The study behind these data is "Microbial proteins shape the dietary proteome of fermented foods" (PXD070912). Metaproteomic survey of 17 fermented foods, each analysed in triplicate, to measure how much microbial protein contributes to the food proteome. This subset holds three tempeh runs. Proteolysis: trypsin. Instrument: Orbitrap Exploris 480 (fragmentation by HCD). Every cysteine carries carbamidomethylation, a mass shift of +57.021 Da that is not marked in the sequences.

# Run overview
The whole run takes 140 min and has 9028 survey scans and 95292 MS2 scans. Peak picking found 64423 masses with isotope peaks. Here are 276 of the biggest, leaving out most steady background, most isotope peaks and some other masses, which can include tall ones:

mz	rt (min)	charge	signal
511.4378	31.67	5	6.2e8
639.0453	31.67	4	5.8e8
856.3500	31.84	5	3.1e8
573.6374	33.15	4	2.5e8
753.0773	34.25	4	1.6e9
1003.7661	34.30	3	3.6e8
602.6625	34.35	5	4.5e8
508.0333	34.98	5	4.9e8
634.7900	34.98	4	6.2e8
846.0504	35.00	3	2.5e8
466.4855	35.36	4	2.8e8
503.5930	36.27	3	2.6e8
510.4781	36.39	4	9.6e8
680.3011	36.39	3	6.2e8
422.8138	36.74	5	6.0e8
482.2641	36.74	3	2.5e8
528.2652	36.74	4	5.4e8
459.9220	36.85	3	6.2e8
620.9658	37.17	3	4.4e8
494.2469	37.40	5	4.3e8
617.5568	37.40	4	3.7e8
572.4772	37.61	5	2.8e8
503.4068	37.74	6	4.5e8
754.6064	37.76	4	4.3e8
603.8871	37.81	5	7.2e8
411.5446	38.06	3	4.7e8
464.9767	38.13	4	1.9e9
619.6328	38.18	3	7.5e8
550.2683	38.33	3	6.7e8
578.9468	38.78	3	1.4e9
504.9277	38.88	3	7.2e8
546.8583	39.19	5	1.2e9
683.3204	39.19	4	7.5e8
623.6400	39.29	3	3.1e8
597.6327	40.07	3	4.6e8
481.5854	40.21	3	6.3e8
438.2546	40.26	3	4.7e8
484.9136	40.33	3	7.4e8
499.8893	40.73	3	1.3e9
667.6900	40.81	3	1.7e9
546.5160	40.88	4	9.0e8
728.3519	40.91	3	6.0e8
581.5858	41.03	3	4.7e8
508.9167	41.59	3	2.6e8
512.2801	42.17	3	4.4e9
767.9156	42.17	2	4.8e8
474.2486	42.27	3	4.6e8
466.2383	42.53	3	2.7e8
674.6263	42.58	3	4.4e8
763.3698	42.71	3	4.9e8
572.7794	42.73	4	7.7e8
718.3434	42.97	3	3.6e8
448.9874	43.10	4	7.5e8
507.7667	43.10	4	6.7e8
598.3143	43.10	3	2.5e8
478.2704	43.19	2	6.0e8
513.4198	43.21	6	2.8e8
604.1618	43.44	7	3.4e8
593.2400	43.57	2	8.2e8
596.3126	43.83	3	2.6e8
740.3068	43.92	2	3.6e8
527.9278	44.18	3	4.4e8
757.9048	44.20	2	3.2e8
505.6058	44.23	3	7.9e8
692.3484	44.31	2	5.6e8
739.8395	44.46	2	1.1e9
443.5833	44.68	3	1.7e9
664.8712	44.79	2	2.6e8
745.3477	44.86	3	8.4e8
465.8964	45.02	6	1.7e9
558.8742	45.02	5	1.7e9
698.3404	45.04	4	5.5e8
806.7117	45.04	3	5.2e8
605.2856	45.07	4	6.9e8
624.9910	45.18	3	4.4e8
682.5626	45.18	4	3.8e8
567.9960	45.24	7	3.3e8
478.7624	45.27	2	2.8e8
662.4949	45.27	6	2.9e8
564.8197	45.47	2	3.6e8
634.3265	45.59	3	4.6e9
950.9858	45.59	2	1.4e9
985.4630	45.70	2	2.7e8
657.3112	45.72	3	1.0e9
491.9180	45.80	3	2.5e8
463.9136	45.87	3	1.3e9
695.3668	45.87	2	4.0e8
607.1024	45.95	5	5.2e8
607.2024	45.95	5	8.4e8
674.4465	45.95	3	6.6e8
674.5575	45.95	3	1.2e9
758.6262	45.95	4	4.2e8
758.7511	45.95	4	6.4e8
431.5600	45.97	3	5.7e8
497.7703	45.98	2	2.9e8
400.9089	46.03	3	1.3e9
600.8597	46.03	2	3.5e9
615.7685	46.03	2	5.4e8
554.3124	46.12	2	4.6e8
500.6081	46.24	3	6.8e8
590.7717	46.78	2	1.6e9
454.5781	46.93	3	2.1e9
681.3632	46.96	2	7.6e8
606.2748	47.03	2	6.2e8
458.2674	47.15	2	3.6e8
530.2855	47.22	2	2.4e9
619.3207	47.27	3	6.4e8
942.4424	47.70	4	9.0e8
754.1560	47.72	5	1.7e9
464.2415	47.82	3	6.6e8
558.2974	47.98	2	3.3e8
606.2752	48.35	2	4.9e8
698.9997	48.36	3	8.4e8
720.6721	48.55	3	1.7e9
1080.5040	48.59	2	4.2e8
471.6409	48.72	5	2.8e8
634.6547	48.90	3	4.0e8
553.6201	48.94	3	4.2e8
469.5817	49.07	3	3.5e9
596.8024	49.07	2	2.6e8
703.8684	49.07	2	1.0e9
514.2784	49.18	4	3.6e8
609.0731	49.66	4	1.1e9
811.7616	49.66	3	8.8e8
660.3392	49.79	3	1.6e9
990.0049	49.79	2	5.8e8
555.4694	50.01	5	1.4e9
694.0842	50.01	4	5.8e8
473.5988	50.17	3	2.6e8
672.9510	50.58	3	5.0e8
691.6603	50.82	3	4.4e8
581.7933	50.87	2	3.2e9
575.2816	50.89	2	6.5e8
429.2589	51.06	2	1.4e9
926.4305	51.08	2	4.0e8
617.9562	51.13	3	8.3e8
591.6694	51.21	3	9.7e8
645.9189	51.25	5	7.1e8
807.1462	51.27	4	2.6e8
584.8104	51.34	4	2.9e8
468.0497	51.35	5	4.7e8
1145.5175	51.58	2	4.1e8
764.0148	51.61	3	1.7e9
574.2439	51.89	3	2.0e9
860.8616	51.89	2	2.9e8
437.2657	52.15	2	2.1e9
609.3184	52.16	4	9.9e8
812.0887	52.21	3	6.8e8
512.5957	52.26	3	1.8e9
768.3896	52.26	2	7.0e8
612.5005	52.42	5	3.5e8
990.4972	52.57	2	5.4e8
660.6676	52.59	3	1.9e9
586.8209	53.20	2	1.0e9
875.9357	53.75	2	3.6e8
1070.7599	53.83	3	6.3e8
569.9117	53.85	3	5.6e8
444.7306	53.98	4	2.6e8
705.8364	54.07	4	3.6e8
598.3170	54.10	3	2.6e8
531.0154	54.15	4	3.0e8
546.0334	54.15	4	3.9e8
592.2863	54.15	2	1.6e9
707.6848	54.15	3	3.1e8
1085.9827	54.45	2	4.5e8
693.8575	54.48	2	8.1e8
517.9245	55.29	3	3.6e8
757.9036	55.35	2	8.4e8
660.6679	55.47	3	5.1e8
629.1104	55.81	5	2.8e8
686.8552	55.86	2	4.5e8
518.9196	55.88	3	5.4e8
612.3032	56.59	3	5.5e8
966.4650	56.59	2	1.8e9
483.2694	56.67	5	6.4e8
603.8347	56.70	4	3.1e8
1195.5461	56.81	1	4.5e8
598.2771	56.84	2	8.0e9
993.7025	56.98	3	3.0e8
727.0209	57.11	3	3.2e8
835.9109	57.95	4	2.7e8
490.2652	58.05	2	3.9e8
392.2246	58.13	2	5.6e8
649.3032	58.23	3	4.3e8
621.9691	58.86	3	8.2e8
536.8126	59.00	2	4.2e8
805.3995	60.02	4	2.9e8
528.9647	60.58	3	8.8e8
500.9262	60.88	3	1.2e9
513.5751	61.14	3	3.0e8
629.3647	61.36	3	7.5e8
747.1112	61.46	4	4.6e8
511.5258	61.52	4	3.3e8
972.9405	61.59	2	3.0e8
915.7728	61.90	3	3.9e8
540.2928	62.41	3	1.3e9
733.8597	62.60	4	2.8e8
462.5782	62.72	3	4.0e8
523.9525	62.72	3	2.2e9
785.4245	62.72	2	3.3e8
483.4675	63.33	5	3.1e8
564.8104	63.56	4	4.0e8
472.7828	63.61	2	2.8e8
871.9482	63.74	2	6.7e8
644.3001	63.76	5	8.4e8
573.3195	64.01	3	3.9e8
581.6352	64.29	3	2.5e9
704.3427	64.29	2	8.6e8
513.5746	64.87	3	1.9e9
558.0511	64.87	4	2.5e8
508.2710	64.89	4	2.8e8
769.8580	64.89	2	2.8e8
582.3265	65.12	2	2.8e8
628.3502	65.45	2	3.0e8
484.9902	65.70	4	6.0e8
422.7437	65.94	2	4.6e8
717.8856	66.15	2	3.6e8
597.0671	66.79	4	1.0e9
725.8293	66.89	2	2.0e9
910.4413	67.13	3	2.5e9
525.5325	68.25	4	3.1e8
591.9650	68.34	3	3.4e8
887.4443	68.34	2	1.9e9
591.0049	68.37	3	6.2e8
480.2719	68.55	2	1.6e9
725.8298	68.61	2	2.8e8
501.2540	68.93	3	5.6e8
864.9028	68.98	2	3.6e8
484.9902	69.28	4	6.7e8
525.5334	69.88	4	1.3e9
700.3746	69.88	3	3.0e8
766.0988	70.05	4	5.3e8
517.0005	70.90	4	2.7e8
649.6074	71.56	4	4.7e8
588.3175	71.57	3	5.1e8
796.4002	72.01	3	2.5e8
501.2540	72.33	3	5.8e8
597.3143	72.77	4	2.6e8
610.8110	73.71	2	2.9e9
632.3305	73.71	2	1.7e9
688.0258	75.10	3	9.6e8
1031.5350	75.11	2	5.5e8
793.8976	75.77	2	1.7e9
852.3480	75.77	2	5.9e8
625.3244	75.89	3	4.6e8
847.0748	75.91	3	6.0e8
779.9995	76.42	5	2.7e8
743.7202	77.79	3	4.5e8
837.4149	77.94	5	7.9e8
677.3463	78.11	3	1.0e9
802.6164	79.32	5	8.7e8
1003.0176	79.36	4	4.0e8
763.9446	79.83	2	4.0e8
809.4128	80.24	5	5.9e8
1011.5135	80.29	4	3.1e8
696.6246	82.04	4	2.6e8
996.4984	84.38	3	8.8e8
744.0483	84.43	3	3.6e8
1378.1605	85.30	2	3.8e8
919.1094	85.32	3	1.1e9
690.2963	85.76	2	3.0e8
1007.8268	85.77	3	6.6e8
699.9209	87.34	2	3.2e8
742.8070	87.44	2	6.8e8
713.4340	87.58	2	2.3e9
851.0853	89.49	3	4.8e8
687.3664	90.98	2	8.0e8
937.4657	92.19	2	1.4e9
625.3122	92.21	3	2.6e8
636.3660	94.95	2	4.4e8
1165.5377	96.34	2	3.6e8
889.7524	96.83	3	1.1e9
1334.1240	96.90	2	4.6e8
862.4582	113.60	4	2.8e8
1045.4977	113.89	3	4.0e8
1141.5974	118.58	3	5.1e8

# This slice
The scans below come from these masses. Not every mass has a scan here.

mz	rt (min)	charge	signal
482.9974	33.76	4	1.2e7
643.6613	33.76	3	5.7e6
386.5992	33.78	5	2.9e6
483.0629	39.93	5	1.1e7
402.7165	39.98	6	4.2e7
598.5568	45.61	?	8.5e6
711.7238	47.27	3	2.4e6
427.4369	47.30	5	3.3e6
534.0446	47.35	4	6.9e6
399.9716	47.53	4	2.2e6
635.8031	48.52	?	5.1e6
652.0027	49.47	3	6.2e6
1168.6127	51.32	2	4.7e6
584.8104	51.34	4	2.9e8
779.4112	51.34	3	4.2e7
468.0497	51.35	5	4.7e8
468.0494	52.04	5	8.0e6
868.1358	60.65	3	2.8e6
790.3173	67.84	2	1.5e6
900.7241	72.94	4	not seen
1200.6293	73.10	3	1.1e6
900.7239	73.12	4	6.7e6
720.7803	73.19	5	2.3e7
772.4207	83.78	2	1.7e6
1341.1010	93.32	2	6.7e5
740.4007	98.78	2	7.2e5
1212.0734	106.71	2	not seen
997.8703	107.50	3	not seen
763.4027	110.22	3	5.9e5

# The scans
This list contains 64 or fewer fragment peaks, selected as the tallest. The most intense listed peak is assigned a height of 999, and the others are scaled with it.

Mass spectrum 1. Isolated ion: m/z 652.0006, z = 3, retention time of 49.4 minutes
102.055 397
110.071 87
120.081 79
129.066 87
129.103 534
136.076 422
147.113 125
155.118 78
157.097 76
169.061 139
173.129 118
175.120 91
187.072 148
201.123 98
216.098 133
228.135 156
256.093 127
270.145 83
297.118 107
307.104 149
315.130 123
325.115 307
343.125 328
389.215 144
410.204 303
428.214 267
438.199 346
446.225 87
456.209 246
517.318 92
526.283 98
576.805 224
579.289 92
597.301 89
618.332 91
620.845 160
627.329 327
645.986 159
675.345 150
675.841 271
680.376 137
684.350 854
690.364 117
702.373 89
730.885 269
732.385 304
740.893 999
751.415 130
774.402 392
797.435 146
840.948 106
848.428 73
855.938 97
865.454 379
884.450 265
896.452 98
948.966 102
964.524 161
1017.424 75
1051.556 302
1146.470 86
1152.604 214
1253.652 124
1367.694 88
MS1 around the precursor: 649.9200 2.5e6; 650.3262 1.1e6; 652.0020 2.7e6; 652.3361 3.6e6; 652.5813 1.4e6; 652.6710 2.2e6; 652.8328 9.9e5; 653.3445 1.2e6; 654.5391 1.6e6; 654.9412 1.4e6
Peptide matches:
1. EGSSIINTTSVNAYKGNAK (prob. 0.99)
Fragment annotation: a1 = 102.06 | y1-H2O = 129.10 | imm(Y) = 136.08 | y1 = 147.11 | b2-H2O = 169.06 | b2 = 187.07 | y2-NH3 = 201.12 | int. NT = 216.10 | int. IN = 228.14 | b3-H2O = 256.09 | b4-H2O = 343.13 | y4 = 389.22 | b5-H2O = 456.21 | y10 2+ = 526.28 | y11 2+ = 576.81 | y12 2+ = 627.33 | y13-H2O 2+ = 675.35 | y13-NH3 2+ = 675.84 | y6 = 680.38 | y13 2+ = 684.35 | y14-NH3 2+ = 732.39 | y14 2+ = 740.89 | y7 = 751.42 | y15 2+ = 797.44 | y16 2+ = 840.95 | y8-NH3 = 848.43 | y8 = 865.45 | y9 = 964.52 | y10 = 1051.56 | y11 = 1152.60 | y12 = 1253.65 | y13 = 1367.69

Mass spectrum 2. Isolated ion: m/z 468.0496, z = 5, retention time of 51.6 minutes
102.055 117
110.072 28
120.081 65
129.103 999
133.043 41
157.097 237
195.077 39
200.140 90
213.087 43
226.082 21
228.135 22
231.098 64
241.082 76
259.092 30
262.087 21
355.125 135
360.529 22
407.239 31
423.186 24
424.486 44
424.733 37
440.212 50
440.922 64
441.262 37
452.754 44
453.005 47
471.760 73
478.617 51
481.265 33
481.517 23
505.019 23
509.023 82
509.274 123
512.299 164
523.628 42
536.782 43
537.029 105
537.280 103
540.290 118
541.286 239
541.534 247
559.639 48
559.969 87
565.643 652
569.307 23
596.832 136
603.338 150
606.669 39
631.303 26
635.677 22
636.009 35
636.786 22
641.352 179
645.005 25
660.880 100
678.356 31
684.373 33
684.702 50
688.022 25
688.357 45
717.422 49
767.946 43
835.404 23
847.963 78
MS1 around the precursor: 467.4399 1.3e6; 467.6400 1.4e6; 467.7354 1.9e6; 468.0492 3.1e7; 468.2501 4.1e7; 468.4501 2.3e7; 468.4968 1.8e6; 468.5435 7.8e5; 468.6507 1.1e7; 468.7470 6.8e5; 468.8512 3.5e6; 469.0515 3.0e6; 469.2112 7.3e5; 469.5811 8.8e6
Peptide matches:
1. GVEENICTLKLHENIARPSR (prob. 0.99)
Fragment annotation: imm(E) = 102.06 | imm(H) = 110.07 | a2 = 129.10 | imm(C(cam)) = 133.04 | b2 = 157.10 | int. NI-CO = 200.14 | int. NI = 228.14 | int. EE-CO = 231.10 | int. EE-H2O = 241.08 | int. EE = 259.09 | int. CT = 262.09 | y9 3+ = 360.53 | y7 2+ = 407.24 | y11 3+ = 440.92 | y8 2+ = 471.76 | y12 3+ = 478.62 | y13 3+ = 512.30 | y9 2+ = 540.29 | y14 3+ = 565.64 | y10 2+ = 596.83 | y15 3+ = 603.34 | y16 3+ = 641.35 | y11 2+ = 660.88 | y17 3+ = 684.37 | y17 3+ 13C = 684.70 | y12 2+ = 717.42 | y13 2+ = 767.95 | y14 2+ = 847.96

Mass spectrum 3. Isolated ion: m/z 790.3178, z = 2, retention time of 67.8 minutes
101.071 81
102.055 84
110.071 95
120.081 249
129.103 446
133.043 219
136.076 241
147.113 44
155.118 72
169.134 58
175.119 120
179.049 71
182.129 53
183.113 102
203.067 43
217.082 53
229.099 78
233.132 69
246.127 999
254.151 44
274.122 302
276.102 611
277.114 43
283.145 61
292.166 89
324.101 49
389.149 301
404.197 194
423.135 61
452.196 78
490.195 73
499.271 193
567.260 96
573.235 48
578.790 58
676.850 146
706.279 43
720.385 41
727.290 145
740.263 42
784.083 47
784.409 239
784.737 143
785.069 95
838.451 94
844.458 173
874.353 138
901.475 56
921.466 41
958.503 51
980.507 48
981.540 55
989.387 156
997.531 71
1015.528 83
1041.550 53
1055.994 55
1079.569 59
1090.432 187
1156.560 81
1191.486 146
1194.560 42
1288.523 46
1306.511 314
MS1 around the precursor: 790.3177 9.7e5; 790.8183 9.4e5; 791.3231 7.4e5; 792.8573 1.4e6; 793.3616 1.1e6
Peptide matches:
1. CLDTTDFCYKPC (prob. 0.99)
Fragment annotation: imm(F) = 120.08 | a1 = 133.04 | imm(Y) = 136.08 | y1 = 179.05 | int. DT = 217.08 | a2 = 246.13 | b2 = 274.12 | y2 = 276.10 | int. YK = 292.17 | int. CY = 324.10 | b3 = 389.15 | y3 = 404.20 | int. DFC = 423.14 | int. CYK = 452.20 | b4 = 490.20 | y4 = 567.26 | b5-H2O = 573.24 | y5 = 727.29 | y6 = 874.35 | y7 = 989.39 | y8 = 1090.43 | y9 = 1191.49 | y10 = 1306.51

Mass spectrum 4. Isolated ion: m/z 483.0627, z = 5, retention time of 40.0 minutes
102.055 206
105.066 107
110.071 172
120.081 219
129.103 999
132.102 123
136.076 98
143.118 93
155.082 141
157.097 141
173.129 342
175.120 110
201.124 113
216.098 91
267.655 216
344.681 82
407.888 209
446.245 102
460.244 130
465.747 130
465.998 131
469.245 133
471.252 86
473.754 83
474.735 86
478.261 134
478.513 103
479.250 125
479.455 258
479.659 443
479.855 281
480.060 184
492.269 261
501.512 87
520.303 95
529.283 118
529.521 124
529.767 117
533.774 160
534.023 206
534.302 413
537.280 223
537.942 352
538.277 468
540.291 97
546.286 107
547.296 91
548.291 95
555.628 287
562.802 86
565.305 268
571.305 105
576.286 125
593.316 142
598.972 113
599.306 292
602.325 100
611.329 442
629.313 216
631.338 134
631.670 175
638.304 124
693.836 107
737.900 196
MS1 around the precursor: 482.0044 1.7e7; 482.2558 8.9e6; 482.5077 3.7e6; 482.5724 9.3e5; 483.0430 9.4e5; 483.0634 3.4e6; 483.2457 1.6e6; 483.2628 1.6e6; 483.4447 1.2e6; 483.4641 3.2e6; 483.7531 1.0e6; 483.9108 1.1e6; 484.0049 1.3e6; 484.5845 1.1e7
Peptide matches:
1. EAVKHFGPAPGVPHSHTKPYVR (prob. 0.90)
Fragment annotation: a1 = 102.06 | imm(H) = 110.07 | imm(F) = 120.08 | imm(Y) = 136.08 | y1 = 175.12 | y4 2+ = 267.66 | y10 3+ = 407.89 | b9-H2O 2+ = 460.24 | b9 2+ = 469.25 | precursor-H2O 5+ = 479.46 | precursor-NH3 5+ = 479.66 | precursor-NH3 5+ 13C = 479.86 | y13 3+ = 492.27 | y4 = 534.30 | b11-H2O 2+ = 537.28 | b11 2+ = 546.29 | b5-H2O = 547.30 | y9 2+ = 562.80 | b5 = 565.31 | y10-H2O 2+ = 602.33 | y10 2+ = 611.33 | y13 2+ = 737.90

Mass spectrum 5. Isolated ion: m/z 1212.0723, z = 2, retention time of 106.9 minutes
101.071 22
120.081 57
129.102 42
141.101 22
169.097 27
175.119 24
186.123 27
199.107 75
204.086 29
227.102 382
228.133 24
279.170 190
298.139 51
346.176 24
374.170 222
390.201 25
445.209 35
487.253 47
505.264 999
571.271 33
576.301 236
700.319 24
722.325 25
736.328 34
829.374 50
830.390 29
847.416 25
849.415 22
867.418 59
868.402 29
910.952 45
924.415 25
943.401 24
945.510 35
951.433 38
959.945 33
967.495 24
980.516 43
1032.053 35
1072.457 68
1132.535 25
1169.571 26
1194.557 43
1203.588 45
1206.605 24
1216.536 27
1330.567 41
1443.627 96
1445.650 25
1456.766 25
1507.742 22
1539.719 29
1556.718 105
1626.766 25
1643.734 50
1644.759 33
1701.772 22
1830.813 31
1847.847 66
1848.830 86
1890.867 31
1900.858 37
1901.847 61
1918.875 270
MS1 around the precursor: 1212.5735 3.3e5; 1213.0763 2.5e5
Peptide matches:
1. GKQQEEENEGSNILSGFAPEFL (prob. 0.99)
Fragment annotation: imm(Q) = 101.07 | imm(F) = 120.08 | b2-NH3 = 169.10 | b2 = 186.12 | int. PE-CO = 199.11 | int. PE = 227.10 | int. NI = 228.13 | y2 = 279.17 | int. APE = 298.14 | int. PEF = 374.17 | y3-H2O = 390.20 | int. FAPE = 445.21 | y4-H2O = 487.25 | y4 = 505.26 | y5 = 576.30 | b6 = 700.32 | b13 2+ = 722.33 | b7 = 829.37 | y8-H2O = 849.42 | y8 = 867.42 | b17 2+ = 924.42 | b8 = 943.40 | b18-NH3 2+ = 951.43 | b18 2+ = 959.95 | y9 = 980.52 | b9 = 1072.46 | b12 = 1330.57 | b13 = 1443.63 | b14-NH3 = 1539.72 | b14 = 1556.72 | b15 = 1643.73 | b17-NH3 = 1830.81 | b17 = 1847.85 | b18-H2O = 1900.86 | b18-NH3 = 1901.85 | b18 = 1918.88

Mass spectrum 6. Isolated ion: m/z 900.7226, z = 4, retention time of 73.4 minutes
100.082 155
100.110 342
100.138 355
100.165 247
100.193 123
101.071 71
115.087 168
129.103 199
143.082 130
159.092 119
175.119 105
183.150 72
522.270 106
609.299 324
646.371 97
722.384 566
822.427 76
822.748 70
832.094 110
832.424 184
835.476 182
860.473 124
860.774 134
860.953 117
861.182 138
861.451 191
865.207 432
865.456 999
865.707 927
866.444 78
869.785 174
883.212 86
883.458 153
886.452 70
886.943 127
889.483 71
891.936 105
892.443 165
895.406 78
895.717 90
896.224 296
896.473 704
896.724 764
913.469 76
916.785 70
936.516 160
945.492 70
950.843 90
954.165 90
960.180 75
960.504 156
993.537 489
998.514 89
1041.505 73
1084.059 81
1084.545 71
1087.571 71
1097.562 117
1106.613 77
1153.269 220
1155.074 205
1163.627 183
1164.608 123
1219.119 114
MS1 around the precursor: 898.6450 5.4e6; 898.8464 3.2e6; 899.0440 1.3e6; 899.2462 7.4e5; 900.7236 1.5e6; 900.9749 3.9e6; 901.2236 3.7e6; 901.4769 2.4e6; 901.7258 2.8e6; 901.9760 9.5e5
Peptide matches:
1. AAPTGNERCPLTVVQSRNELDKGIGTIISSPYR (prob. 0.90)
Fragment annotation: imm(Q) = 101.07 | a2 = 115.09 | b2 = 143.08 | y1 = 175.12 | y4 = 522.27 | y5 = 609.30 | y12 2+ = 646.37 | y6 = 722.38 | b23 3+ = 832.09 | b16-H2O 2+ = 832.42 | y7 = 835.48 | y31 4+ = 865.21 | y31 4+ 13C = 865.46 | y31 4+ 13C2 = 865.71 | b24 3+ = 869.79 | precursor-H2O 4+ = 896.22 | precursor-NH3 4+ = 896.47 | precursor-NH3 4+ 13C = 896.72 | y8 = 936.52 | b27 3+ = 960.18 | y9 = 993.54 | b20 2+ = 1097.56 | y10 = 1106.61 | y31 3+ = 1153.27 | b21 2+ = 1155.07 | b22 2+ = 1219.12

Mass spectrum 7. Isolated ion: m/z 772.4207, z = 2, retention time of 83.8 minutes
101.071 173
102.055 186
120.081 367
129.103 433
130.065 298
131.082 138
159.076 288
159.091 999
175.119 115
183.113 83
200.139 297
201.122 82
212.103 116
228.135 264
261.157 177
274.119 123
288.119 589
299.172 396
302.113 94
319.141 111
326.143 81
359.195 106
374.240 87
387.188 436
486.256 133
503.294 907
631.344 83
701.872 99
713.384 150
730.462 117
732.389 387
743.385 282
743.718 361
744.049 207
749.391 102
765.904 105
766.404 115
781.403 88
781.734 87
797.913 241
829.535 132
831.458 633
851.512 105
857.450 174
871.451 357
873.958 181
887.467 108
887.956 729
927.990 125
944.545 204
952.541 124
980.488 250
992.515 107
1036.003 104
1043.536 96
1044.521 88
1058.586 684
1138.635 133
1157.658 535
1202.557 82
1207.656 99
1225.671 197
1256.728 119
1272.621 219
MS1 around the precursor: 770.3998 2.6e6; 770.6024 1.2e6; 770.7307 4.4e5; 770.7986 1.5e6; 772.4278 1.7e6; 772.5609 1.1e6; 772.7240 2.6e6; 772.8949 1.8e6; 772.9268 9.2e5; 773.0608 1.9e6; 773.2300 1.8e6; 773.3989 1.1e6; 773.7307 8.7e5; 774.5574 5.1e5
Peptide matches:
1. SAEVVNIVTQELGGK (prob. 0.99)
Fragment annotation: imm(Q) = 101.07 | imm(E) = 102.06 | y1-H2O = 129.10 | a2 = 131.08 | b2 = 159.08 | int. LGG = 228.14 | y3 = 261.16 | b3 = 288.12 | a4 = 359.20 | y4 = 374.24 | b4 = 387.19 | b5 = 486.26 | y6 = 631.34 | b7 = 713.38 | y7 = 732.39 | y8 = 831.46 | y9 = 944.55 | y10 = 1058.59 | y11 = 1157.66 | y12 = 1256.73

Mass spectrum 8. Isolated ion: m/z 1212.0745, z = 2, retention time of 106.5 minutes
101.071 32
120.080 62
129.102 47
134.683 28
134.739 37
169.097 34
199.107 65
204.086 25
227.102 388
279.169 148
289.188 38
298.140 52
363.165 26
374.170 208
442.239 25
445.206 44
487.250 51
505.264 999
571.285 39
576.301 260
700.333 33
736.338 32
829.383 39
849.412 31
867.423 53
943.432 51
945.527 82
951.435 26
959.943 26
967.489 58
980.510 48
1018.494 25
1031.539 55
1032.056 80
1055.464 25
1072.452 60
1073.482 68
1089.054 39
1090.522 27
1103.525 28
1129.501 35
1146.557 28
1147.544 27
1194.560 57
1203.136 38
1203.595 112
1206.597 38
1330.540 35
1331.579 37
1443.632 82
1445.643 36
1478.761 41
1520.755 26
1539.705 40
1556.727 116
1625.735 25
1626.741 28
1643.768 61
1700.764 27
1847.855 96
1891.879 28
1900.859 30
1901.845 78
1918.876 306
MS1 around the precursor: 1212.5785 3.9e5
The same precursor as scan 5 and at about the same time. Shared peaks include that scan's b17, b18, b18 2+, y2, y4, y5, y8 and y9.
Peptide matches:
1. GKQQEEENEGSNILSGFAPEFL (prob. 0.99)
Fragment annotation: imm(Q) = 101.07 | imm(F) = 120.08 | b2-NH3 = 169.10 | int. PE-CO = 199.11 | int. PE = 227.10 | y2 = 279.17 | int. APE = 298.14 | int. SGFA = 363.17 | int. PEF = 374.17 | b4 = 442.24 | int. FAPE = 445.21 | y4-H2O = 487.25 | y4 = 505.26 | b5 = 571.29 | y5 = 576.30 | b6 = 700.33 | y8-H2O = 849.41 | y8 = 867.42 | b18-NH3 2+ = 951.44 | b18 2+ = 959.94 | y9 = 980.51 | b9 = 1072.45 | b12 = 1330.54 | b13 = 1443.63 | b14-NH3 = 1539.71 | b14 = 1556.73 | b15-H2O = 1625.74 | b15-NH3 = 1626.74 | b15 = 1643.77 | b16 = 1700.76 | b17 = 1847.86 | b18-H2O = 1900.86 | b18-NH3 = 1901.85 | b18 = 1918.88

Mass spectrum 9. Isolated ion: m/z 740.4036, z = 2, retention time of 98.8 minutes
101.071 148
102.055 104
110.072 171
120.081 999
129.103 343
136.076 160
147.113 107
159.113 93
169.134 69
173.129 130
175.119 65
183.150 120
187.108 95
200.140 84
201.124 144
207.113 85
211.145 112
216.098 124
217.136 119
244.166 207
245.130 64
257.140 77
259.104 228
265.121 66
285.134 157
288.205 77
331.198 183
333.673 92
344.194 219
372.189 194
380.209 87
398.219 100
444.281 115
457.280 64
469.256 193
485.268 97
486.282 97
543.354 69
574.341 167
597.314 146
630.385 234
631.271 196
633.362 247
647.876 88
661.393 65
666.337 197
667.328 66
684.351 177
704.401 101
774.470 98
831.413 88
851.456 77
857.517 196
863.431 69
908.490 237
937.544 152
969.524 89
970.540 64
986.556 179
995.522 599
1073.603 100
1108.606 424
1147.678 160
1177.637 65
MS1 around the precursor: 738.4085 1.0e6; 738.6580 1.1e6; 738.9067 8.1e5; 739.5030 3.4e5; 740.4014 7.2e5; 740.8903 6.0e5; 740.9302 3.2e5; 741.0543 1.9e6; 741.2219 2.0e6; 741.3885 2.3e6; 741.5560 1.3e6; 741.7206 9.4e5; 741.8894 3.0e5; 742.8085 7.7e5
Peptide matches:
1. GSNILSGFAPEFLK (prob. 0.90)
Fragment annotation: imm(E) = 102.06 | imm(F) = 120.08 | y1-H2O = 129.10 | y1 = 147.11 | b3 = 259.10 | a4 = 344.19 | b4 = 372.19 | a5 = 457.28 | b5 = 485.27 | y5 = 633.36 | y6 = 704.40 | y8 = 908.49 | y9 = 995.52 | y10 = 1108.61

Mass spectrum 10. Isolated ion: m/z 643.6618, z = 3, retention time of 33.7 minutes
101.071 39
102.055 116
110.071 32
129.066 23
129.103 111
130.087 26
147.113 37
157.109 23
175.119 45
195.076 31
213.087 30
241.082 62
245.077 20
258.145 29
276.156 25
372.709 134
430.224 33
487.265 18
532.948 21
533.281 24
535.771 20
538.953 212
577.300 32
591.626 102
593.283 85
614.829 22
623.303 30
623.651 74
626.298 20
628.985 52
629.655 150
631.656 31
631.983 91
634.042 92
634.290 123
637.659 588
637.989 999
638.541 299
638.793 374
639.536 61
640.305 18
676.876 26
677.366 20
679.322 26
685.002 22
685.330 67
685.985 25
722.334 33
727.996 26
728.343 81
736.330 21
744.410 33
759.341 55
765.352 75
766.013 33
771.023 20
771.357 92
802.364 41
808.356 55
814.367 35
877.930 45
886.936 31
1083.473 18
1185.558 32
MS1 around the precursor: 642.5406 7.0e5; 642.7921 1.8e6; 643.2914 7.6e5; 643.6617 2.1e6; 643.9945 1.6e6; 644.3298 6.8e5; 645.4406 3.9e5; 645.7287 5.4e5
Peptide matches:
1. AQDTREAAARDAREAAAR (prob. 0.60)
Fragment annotation: imm(Q) = 101.07 | imm(E) = 102.06 | y1-H2O = 157.11 | y1 = 175.12 | y7 2+ = 372.71 | y8 2+ = 430.22 | b10 2+ = 535.77 | y15 3+ = 538.95 | b11 2+ = 593.28 | y12 2+ = 614.83 | precursor-H2O 3+ = 637.66 | precursor-NH3 3+ = 637.99 | y7 = 744.41 | b17 2+ = 877.93 | b11 = 1185.56

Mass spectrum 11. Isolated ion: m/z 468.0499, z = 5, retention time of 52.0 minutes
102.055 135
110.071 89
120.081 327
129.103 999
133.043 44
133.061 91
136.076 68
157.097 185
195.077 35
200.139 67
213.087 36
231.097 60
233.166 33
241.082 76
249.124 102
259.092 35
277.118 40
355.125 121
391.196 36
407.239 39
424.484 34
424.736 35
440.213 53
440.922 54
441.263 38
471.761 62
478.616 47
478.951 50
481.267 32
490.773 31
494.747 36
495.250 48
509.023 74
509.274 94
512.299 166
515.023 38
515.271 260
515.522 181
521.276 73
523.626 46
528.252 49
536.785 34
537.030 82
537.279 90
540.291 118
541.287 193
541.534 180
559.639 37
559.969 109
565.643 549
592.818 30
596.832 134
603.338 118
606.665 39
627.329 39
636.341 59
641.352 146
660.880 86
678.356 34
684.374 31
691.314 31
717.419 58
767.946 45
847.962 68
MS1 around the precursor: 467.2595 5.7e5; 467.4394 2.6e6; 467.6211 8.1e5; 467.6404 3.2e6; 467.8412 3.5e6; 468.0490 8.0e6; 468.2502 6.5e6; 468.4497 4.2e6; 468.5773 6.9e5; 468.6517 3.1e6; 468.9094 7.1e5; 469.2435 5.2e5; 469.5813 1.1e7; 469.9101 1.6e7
Same precursor as scan 2 and at about the same time. Recurring here: scan 2's y12 2+, y12 3+, y13 2+, y13 3+, y14 2+, y14 3+, y15 3+ and y16 3+.
Peptide matches:
1. GVEENICTLKLHENIARPSR (prob. 0.99)
Fragment annotation: imm(E) = 102.06 | imm(H) = 110.07 | a2 = 129.10 | imm(C(cam)) = 133.04 | b2 = 157.10 | int. EE-CO = 231.10 | int. EE-H2O = 241.08 | int. EE = 259.09 | y7 2+ = 407.24 | y11 3+ = 440.92 | y8 2+ = 471.76 | y12 3+ = 478.62 | y12 3+ 13C = 478.95 | y13 3+ = 512.30 | y9 2+ = 540.29 | y14 3+ = 565.64 | y10 2+ = 596.83 | y15 3+ = 603.34 | y16 3+ = 641.35 | y11 2+ = 660.88 | y12 2+ = 717.42 | y13 2+ = 767.95 | y14 2+ = 847.96

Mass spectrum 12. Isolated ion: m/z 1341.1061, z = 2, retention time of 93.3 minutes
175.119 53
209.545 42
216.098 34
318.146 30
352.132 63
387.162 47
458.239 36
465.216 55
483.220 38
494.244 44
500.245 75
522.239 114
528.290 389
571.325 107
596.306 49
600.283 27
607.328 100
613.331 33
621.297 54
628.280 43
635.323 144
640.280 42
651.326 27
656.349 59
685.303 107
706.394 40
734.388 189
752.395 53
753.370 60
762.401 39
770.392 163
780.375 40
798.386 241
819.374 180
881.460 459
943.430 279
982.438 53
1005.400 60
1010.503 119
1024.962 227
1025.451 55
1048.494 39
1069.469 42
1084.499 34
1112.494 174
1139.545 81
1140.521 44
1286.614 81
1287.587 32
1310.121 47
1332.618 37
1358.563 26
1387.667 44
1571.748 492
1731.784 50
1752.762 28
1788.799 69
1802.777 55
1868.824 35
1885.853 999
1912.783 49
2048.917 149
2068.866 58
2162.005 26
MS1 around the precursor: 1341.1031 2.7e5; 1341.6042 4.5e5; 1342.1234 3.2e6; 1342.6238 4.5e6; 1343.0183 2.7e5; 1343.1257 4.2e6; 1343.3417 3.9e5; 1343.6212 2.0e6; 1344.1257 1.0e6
Peptide matches:
1. NTGNLLGVCGMNYFASYPTKEESE (prob. 0.90)
Fragment annotation: b2 = 216.10 | b4 = 387.16 | b5-NH3 = 483.22 | b5 = 500.25 | b6-NH3 = 596.31 | b6 = 613.33 | b8-NH3 = 752.40 | y7 = 819.37 | y8 = 982.44 | y9 = 1069.47 | y10 = 1140.52 | y11 = 1287.59 | y15 = 1752.76 | y16 = 1912.78 | y18 = 2068.87

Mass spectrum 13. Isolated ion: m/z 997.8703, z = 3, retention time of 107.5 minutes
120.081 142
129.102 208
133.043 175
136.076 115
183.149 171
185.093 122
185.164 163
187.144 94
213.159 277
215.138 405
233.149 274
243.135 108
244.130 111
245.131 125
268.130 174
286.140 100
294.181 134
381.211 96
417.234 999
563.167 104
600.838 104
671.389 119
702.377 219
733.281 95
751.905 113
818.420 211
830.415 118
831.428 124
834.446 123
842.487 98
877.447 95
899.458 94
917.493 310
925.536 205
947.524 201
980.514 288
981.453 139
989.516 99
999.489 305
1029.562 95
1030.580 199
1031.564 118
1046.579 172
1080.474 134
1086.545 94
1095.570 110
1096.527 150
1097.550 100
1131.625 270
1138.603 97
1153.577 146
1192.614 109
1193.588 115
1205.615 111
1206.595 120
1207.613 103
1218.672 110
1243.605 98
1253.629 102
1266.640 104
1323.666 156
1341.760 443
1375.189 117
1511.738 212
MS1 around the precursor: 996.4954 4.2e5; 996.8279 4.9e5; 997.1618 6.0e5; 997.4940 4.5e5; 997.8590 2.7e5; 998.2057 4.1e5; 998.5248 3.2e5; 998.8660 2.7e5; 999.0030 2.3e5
Peptide matches:
1. VLLGSVTNYVTANASCPITIVKDSAPSTI (prob. 0.90)
Fragment annotation: imm(C(cam)) = 133.04 | imm(Y) = 136.08 | int. PS = 185.09 | a2 = 185.16 | b2 = 213.16 | y2-H2O = 215.14 | y2 = 233.15 | int. KD = 244.13 | int. PST-H2O = 268.13 | int. PST = 286.14 | y4 = 417.23 | y13 2+ = 671.39 | y8 = 818.42 | y9 = 917.49 | b9 = 947.52 | b10-NH3 = 1029.56 | y10 = 1030.58 | b10 = 1046.58 | y11 = 1131.63 | b12 = 1218.67 | y13 = 1341.76

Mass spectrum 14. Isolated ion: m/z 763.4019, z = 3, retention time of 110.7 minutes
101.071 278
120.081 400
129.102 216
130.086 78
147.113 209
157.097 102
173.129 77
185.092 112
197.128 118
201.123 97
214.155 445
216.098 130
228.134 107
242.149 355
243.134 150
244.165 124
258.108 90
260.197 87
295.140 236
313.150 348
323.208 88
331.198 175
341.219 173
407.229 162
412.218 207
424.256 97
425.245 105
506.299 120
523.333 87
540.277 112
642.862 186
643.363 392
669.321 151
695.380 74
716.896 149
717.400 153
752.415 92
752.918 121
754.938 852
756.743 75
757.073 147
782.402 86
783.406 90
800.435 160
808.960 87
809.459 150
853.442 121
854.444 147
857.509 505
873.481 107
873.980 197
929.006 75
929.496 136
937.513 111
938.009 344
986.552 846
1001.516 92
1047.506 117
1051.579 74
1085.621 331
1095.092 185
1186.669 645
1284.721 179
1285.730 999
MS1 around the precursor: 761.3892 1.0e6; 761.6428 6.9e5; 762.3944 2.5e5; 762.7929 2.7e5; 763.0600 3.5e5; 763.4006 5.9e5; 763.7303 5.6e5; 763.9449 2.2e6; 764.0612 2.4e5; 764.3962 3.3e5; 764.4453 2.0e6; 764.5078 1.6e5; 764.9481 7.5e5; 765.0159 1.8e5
Peptide matches: not identified
A peptide near this m/z would explain some peaks: QIVTVEGGLSVISPK (2+), giving y1 = 147.11 | b2 = 242.15 | y2 = 244.17 | y3 = 331.20 | b3 = 341.22 | y9 = 857.51 | y10 = 986.55 | y11 = 1085.62 | y12 = 1186.67 | y13 = 1285.73

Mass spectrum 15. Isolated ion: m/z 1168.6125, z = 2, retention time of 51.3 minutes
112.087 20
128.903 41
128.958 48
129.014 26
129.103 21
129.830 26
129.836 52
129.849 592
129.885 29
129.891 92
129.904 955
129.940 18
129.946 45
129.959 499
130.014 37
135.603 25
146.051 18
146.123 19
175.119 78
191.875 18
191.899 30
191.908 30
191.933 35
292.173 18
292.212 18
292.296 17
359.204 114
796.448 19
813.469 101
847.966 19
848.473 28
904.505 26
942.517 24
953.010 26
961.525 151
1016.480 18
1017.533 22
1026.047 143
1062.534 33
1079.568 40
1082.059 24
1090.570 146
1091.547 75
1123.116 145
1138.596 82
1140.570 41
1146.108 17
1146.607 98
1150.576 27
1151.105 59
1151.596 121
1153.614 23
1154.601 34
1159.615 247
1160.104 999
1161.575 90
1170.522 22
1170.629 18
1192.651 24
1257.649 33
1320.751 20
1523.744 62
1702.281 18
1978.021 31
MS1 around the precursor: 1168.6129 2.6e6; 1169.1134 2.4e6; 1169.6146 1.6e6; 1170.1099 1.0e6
Peptide matches:
1. GVEENICTLKLHENIARPSR (prob. 0.99)
Fragment annotation: imm(R-NH3) = 112.09 | a2 = 129.10 | y1 = 175.12 | y3 = 359.20 | y7-NH3 = 796.45 | y7 = 813.47 | y14 2+ = 847.97 | y14 2+ 13C = 848.47 | y15 2+ = 904.51 | y8 = 942.52 | y16-NH3 2+ = 953.01 | y16 2+ = 961.53 | b9 = 1016.48 | y17-NH3 2+ = 1017.53 | y17 2+ = 1026.05 | y9-NH3 = 1062.53 | y9 = 1079.57 | y18-NH3 2+ = 1082.06 | y18 2+ = 1090.57 | precursor-H2O 2+ = 1159.62 | precursor-NH3 2+ = 1160.10 | y10 = 1192.65 | b11 = 1257.65 | y11 = 1320.75 | b13 = 1523.74 | b17 = 1978.02

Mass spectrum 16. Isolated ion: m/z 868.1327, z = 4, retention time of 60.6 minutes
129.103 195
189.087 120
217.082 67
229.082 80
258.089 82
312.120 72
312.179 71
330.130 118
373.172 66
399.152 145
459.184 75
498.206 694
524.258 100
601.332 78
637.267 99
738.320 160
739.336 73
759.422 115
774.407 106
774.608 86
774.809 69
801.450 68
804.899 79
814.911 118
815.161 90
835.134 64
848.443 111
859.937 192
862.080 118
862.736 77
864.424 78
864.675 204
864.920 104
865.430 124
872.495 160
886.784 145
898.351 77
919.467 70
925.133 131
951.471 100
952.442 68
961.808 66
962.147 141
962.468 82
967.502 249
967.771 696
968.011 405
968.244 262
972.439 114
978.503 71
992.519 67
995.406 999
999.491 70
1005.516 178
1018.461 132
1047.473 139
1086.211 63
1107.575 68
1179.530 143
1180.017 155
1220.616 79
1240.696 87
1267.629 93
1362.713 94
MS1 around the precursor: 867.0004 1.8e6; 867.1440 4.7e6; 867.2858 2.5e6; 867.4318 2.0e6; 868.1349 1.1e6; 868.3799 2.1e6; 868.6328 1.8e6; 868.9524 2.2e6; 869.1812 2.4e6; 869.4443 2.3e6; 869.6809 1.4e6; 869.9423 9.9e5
Peptide matches:
1. (ac)-ADTSGGDAVRPVVICDNKCGCTVPCTGGSTCR (prob. 0.90)
Fragment annotation: b2 = 229.08 | b3-H2O = 312.12 | b3 = 330.13 | b4-H2O = 399.15 | y9 2+ = 498.21 | y6 = 637.27 | y7 = 738.32 | y8 = 898.35 | b10 = 972.44 | y9 = 995.41 | y28 3+ = 1018.46 | y29 3+ = 1047.47 | b22-H2O 2+ = 1179.53 | b22-NH3 2+ = 1180.02 | b13 = 1267.63 | b14-H2O = 1362.71
Probably co-isolated: LAQGPGEKPSAAPSAPSAIASLPAQASK (3+), giving y6 = 601.33 | y8 = 801.45 | b12 = 1107.58 | y13 = 1240.70

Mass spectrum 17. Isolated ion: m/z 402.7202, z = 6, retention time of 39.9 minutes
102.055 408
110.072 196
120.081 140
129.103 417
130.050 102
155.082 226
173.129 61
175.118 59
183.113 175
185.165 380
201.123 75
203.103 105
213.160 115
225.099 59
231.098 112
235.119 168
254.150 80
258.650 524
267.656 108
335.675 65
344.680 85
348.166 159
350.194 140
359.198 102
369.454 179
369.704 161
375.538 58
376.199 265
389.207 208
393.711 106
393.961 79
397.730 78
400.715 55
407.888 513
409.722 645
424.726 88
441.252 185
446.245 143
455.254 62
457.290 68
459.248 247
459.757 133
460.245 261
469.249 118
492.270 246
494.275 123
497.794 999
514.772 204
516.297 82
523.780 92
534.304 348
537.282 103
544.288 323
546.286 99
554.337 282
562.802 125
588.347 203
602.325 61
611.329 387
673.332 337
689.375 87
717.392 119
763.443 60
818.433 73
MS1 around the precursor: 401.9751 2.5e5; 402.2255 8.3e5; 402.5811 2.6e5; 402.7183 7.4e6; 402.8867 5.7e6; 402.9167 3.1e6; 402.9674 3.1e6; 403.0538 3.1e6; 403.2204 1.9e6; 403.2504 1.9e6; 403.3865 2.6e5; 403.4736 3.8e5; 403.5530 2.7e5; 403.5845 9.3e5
The same neutral mass as scan 4, in a different charge state and at about the same time. The peaks in common include that scan's b11 2+, y1, y4, y4 2+, y9 2+, y10 2+, y10 3+ and y13 3+.
Peptide matches:
1. EAVKHFGPAPGVPHSHTKPYVR (prob. 0.90)
Fragment annotation: a1 = 102.06 | imm(H) = 110.07 | imm(F) = 120.08 | y1 = 175.12 | int. PGV = 254.15 | y4 2+ = 267.66 | y9 3+ = 375.54 | b7-H2O 2+ = 376.20 | y10 3+ = 407.89 | b8-H2O 2+ = 424.73 | b9-H2O 2+ = 460.25 | b9 2+ = 469.25 | y13 3+ = 492.27 | y8 2+ = 494.28 | y4-H2O = 516.30 | y4 = 534.30 | b11-H2O 2+ = 537.28 | b11 2+ = 546.29 | y9 2+ = 562.80 | y10-H2O 2+ = 602.33 | y10 2+ = 611.33 | y12 2+ = 689.38 | y6 = 763.44

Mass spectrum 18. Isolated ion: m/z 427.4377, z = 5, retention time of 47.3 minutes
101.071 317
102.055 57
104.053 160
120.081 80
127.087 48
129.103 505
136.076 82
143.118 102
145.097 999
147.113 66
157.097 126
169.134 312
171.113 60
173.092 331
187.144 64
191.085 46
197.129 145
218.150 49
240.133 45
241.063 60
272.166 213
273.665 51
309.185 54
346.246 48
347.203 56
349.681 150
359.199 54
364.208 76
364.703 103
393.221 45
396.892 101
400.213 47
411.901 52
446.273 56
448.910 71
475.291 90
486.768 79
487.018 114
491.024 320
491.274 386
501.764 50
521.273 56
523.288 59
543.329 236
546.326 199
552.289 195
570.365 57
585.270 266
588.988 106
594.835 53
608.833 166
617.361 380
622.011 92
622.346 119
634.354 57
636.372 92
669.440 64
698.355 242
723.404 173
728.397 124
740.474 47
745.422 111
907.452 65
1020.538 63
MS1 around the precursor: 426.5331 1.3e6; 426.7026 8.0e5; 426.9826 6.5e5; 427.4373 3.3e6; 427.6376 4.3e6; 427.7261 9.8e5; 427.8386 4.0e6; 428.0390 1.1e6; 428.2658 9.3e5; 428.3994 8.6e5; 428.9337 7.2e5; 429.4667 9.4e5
Peptide matches:
1. TAPVAEKAKDYTLQAAEKAK (prob. 0.99)
Fragment annotation: imm(Q) = 101.07 | imm(E) = 102.06 | y1-H2O = 129.10 | imm(Y) = 136.08 | a2 = 145.10 | y1 = 147.11 | b2 = 173.09 | y2 = 218.15 | y5 2+ = 273.67 | y6 2+ = 309.19 | y3 = 346.25 | y7-H2O 2+ = 364.21 | y7-NH3 2+ = 364.70 | y4 = 475.29 | y5 = 546.33 | y16 3+ = 588.99 | y6 = 617.36 | y17 3+ = 622.01 | y17 3+ 13C = 622.35 | y7-NH3 = 728.40 | y7 = 745.42

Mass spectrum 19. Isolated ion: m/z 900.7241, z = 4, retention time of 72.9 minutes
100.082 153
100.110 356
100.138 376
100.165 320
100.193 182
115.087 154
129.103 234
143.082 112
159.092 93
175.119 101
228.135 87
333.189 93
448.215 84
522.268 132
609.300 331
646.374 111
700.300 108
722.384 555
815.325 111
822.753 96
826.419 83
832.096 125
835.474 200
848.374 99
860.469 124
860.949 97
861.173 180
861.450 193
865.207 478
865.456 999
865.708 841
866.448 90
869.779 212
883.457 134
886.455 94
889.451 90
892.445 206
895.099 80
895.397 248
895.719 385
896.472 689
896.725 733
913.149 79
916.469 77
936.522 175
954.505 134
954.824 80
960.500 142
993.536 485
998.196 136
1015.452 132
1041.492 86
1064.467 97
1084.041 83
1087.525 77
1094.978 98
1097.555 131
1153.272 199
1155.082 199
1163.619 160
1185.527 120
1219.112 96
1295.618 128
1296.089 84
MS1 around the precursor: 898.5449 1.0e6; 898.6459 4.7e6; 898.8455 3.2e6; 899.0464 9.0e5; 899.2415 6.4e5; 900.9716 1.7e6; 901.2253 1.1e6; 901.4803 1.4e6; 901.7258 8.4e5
Same precursor as scan 6 and at about the same time. Shared peaks include that scan's y5, y6, y7, y8, y9, y12 2+, y31 3+ and y31 4+.
Peptide matches:
1. AAPTGNERCPLTVVQSRNELDKGIGTIISSPYR (prob. 0.90)
Fragment annotation: a2 = 115.09 | b2 = 143.08 | y1 = 175.12 | int. GIG = 228.14 | y4 = 522.27 | y5 = 609.30 | y12 2+ = 646.37 | y6 = 722.38 | b23 3+ = 832.10 | y7 = 835.47 | y31 4+ = 865.21 | y31 4+ 13C = 865.46 | y31 4+ 13C2 = 865.71 | b24 3+ = 869.78 | precursor-NH3 4+ = 896.47 | precursor-NH3 4+ 13C = 896.73 | y8 = 936.52 | y9 = 993.54 | b20 2+ = 1097.56 | y31 3+ = 1153.27 | b21 2+ = 1155.08 | b22 2+ = 1219.11

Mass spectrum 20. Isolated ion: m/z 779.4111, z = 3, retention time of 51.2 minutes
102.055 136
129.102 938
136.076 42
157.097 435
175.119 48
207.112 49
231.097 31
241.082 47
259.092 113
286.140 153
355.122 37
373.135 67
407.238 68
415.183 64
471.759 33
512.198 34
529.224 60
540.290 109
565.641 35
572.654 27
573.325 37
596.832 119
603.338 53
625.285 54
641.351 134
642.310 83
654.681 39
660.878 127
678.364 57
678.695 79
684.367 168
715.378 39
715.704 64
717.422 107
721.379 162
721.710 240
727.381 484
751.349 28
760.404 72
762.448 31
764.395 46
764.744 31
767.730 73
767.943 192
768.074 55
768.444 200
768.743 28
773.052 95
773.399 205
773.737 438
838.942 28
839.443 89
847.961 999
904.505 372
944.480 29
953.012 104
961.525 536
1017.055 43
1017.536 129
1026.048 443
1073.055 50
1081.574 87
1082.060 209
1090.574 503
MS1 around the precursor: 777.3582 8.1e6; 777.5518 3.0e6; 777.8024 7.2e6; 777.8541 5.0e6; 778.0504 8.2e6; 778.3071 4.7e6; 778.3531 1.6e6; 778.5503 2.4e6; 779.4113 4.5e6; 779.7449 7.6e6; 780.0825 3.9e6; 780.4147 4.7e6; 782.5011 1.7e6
The same neutral mass as scan 2, in a different charge state and at about the same time. Recurring here: that scan's y8 2+, y9 2+, y10 2+, y11 2+, y12 2+, y13 2+, y14 2+ and y17 3+.
Peptide matches:
1. GVEENICTLKLHENIARPSR (prob. 0.99)
Fragment annotation: imm(E) = 102.06 | a2 = 129.10 | b2 = 157.10 | y1 = 175.12 | int. EE-CO = 231.10 | int. EE-H2O = 241.08 | int. EE = 259.09 | b3 = 286.14 | int. EEN = 373.14 | y7 2+ = 407.24 | b4 = 415.18 | y8 2+ = 471.76 | b5-NH3 = 512.20 | b5 = 529.22 | y9 2+ = 540.29 | y10 2+ = 596.83 | b6-NH3 = 625.29 | b6 = 642.31 | y11 2+ = 660.88 | y17 3+ = 684.37 | y12 2+ = 717.42 | y18 3+ = 727.38 | y19 3+ = 760.40 | y13 2+ = 767.94 | y13 2+ 13C = 768.44 | precursor-H2O 3+ = 773.40 | precursor-NH3 3+ = 773.74 | y14-NH3 2+ = 839.44 | y14 2+ = 847.96 | y15 2+ = 904.51 | y16-NH3 2+ = 953.01 | y16 2+ = 961.53 | y17-NH3 2+ = 1017.54 | y17 2+ = 1026.05 | y18-NH3 2+ = 1082.06 | y18 2+ = 1090.57

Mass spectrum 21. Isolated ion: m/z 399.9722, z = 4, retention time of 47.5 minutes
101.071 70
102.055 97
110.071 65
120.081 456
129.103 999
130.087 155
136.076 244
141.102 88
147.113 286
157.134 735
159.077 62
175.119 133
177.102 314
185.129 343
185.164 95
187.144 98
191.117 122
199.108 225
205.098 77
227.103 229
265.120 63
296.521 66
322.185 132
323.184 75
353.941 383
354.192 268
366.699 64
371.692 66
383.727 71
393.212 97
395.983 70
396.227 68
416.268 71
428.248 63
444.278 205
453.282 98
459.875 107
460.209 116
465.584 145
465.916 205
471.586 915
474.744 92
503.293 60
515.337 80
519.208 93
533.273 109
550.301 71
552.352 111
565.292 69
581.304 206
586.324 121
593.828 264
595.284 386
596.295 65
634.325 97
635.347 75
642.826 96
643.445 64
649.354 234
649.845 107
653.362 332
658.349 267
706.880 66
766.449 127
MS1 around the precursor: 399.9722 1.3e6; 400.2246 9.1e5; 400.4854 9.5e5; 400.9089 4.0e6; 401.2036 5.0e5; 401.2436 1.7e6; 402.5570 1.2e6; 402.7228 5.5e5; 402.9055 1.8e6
Peptide matches:
1. LAPEYEKLGSSFKK (prob. 0.90)
Fragment annotation: imm(E) = 102.06 | imm(F) = 120.08 | y1-H2O = 129.10 | y1-NH3 = 130.09 | imm(Y) = 136.08 | y1 = 147.11 | a2 = 157.13 | b2 = 185.13 | int. PE-CO = 199.11 | int. PE = 227.10 | y12 4+ = 353.94 | y12 4+ 13C = 354.19 | y7 2+ = 383.73 | b4-H2O = 393.21 | y12 3+ = 471.59 | y9-H2O 2+ = 503.29 | int. PEYE = 519.21 | y10 2+ = 593.83 | y6-H2O = 635.35 | y6 = 653.36 | y11 2+ = 658.35 | y12 2+ = 706.88 | y7 = 766.45

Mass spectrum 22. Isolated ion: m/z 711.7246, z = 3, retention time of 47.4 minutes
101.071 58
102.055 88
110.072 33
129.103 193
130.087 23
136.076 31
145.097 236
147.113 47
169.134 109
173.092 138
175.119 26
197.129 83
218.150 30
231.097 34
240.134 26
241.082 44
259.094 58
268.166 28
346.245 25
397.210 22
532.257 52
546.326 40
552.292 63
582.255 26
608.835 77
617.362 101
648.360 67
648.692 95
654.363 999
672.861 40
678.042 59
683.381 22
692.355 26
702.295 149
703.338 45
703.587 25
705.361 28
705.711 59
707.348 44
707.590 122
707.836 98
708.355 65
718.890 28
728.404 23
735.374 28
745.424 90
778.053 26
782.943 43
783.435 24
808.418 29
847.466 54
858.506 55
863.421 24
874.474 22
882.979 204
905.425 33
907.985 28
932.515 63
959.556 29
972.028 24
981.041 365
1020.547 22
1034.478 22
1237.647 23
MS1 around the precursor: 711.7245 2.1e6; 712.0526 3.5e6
The same neutral mass as scan 18, at another charge and at about the same time. Recurring here: scan 18's b2, y1, y2, y3, y5, y6 and y7.
Peptide matches:
1. TAPVAEKAKDYTLQAAEKAK (prob. 0.99)
Fragment annotation: imm(Q) = 101.07 | imm(E) = 102.06 | y1-H2O = 129.10 | y1-NH3 = 130.09 | imm(Y) = 136.08 | a2 = 145.10 | y1 = 147.11 | b2 = 173.09 | y2 = 218.15 | int. APV = 268.17 | y3 = 346.25 | int. PVAE = 397.21 | y5 = 546.33 | y6 = 617.36 | y18 3+ = 654.36 | y19 3+ = 678.04 | y12 2+ = 683.38 | y13 2+ = 718.89 | y7 = 745.42 | y14 2+ = 782.94 | y15 2+ = 847.47 | y8 = 858.51 | y16-NH3 2+ = 874.47 | y16 2+ = 882.98 | y17 2+ = 932.52 | y9 = 959.56 | y18-H2O 2+ = 972.03 | y18 2+ = 981.04 | y11 = 1237.65

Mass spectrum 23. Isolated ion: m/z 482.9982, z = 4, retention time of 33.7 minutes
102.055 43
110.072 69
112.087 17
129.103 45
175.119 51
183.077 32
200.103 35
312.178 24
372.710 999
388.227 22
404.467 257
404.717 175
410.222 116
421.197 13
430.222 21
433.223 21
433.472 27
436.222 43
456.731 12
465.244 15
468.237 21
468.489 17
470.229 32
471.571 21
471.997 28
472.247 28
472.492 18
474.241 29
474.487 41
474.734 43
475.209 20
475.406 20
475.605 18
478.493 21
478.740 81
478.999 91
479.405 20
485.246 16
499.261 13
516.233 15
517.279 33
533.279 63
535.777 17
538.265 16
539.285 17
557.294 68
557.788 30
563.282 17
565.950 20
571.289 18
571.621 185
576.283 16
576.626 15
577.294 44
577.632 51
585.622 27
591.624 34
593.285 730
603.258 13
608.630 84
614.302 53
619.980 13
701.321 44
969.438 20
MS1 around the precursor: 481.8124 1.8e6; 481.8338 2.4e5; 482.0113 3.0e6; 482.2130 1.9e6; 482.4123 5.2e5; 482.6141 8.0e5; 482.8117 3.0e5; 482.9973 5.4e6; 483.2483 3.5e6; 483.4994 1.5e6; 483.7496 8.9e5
Peptide matches:
1. AQDTREAAARDAREAAAR (prob. 0.99)
Fragment annotation: imm(E) = 102.06 | imm(R-NH3) = 112.09 | y1 = 175.12 | b2-NH3 = 183.08 | b2 = 200.10 | y7 2+ = 372.71 | y4 = 388.23 | y15 4+ = 404.47 | y15 4+ 13C = 404.72 | y12 3+ = 410.22 | y8 2+ = 430.22 | y16 4+ = 433.22 | y16 4+ 13C = 433.47 | b13 3+ = 471.57 | precursor-H2O 4+ = 478.49 | precursor-NH3 4+ = 478.74 | y5-H2O = 499.26 | b15 3+ = 538.27 | y16 3+ = 577.29 | y16 3+ 13C = 577.63 | b17 3+ = 585.62 | b11 2+ = 593.29 | y17 3+ = 619.98 | b6 = 701.32

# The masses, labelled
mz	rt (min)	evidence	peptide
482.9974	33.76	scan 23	AQDTREAAARDAREAAAR
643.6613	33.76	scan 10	AQDTREAAARDAREAAAR (uncertain)
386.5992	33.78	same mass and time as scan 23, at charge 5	AQDTREAAARDAREAAAR
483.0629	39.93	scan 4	EAVKHFGPAPGVPHSHTKPYVR
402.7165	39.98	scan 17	EAVKHFGPAPGVPHSHTKPYVR
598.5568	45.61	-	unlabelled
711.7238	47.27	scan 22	TAPVAEKAKDYTLQAAEKAK
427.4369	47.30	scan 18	TAPVAEKAKDYTLQAAEKAK
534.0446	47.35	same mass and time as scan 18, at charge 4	TAPVAEKAKDYTLQAAEKAK
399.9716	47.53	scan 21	LAPEYEKLGSSFKK
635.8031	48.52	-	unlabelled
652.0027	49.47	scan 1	EGSSIINTTSVNAYKGNAK
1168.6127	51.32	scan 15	GVEENICTLKLHENIARPSR
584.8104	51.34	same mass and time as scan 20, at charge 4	GVEENICTLKLHENIARPSR
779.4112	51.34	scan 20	GVEENICTLKLHENIARPSR
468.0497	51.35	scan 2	GVEENICTLKLHENIARPSR
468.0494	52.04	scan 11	GVEENICTLKLHENIARPSR
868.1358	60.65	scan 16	(ac)-ADTSGGDAVRPVVICDNKCGCTVPCTGGSTCR
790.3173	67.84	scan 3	CLDTTDFCYKPC
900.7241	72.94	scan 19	AAPTGNERCPLTVVQSRNELDKGIGTIISSPYR
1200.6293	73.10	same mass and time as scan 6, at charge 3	AAPTGNERCPLTVVQSRNELDKGIGTIISSPYR
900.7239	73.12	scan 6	AAPTGNERCPLTVVQSRNELDKGIGTIISSPYR
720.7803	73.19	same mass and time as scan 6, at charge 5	AAPTGNERCPLTVVQSRNELDKGIGTIISSPYR
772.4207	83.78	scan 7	SAEVVNIVTQELGGK
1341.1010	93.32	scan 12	NTGNLLGVCGMNYFASYPTKEESE
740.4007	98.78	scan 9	GSNILSGFAPEFLK
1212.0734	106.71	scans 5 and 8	GKQQEEENEGSNILSGFAPEFL
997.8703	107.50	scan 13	VLLGSVTNYVTANASCPITIVKDSAPSTI
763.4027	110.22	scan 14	unlabelled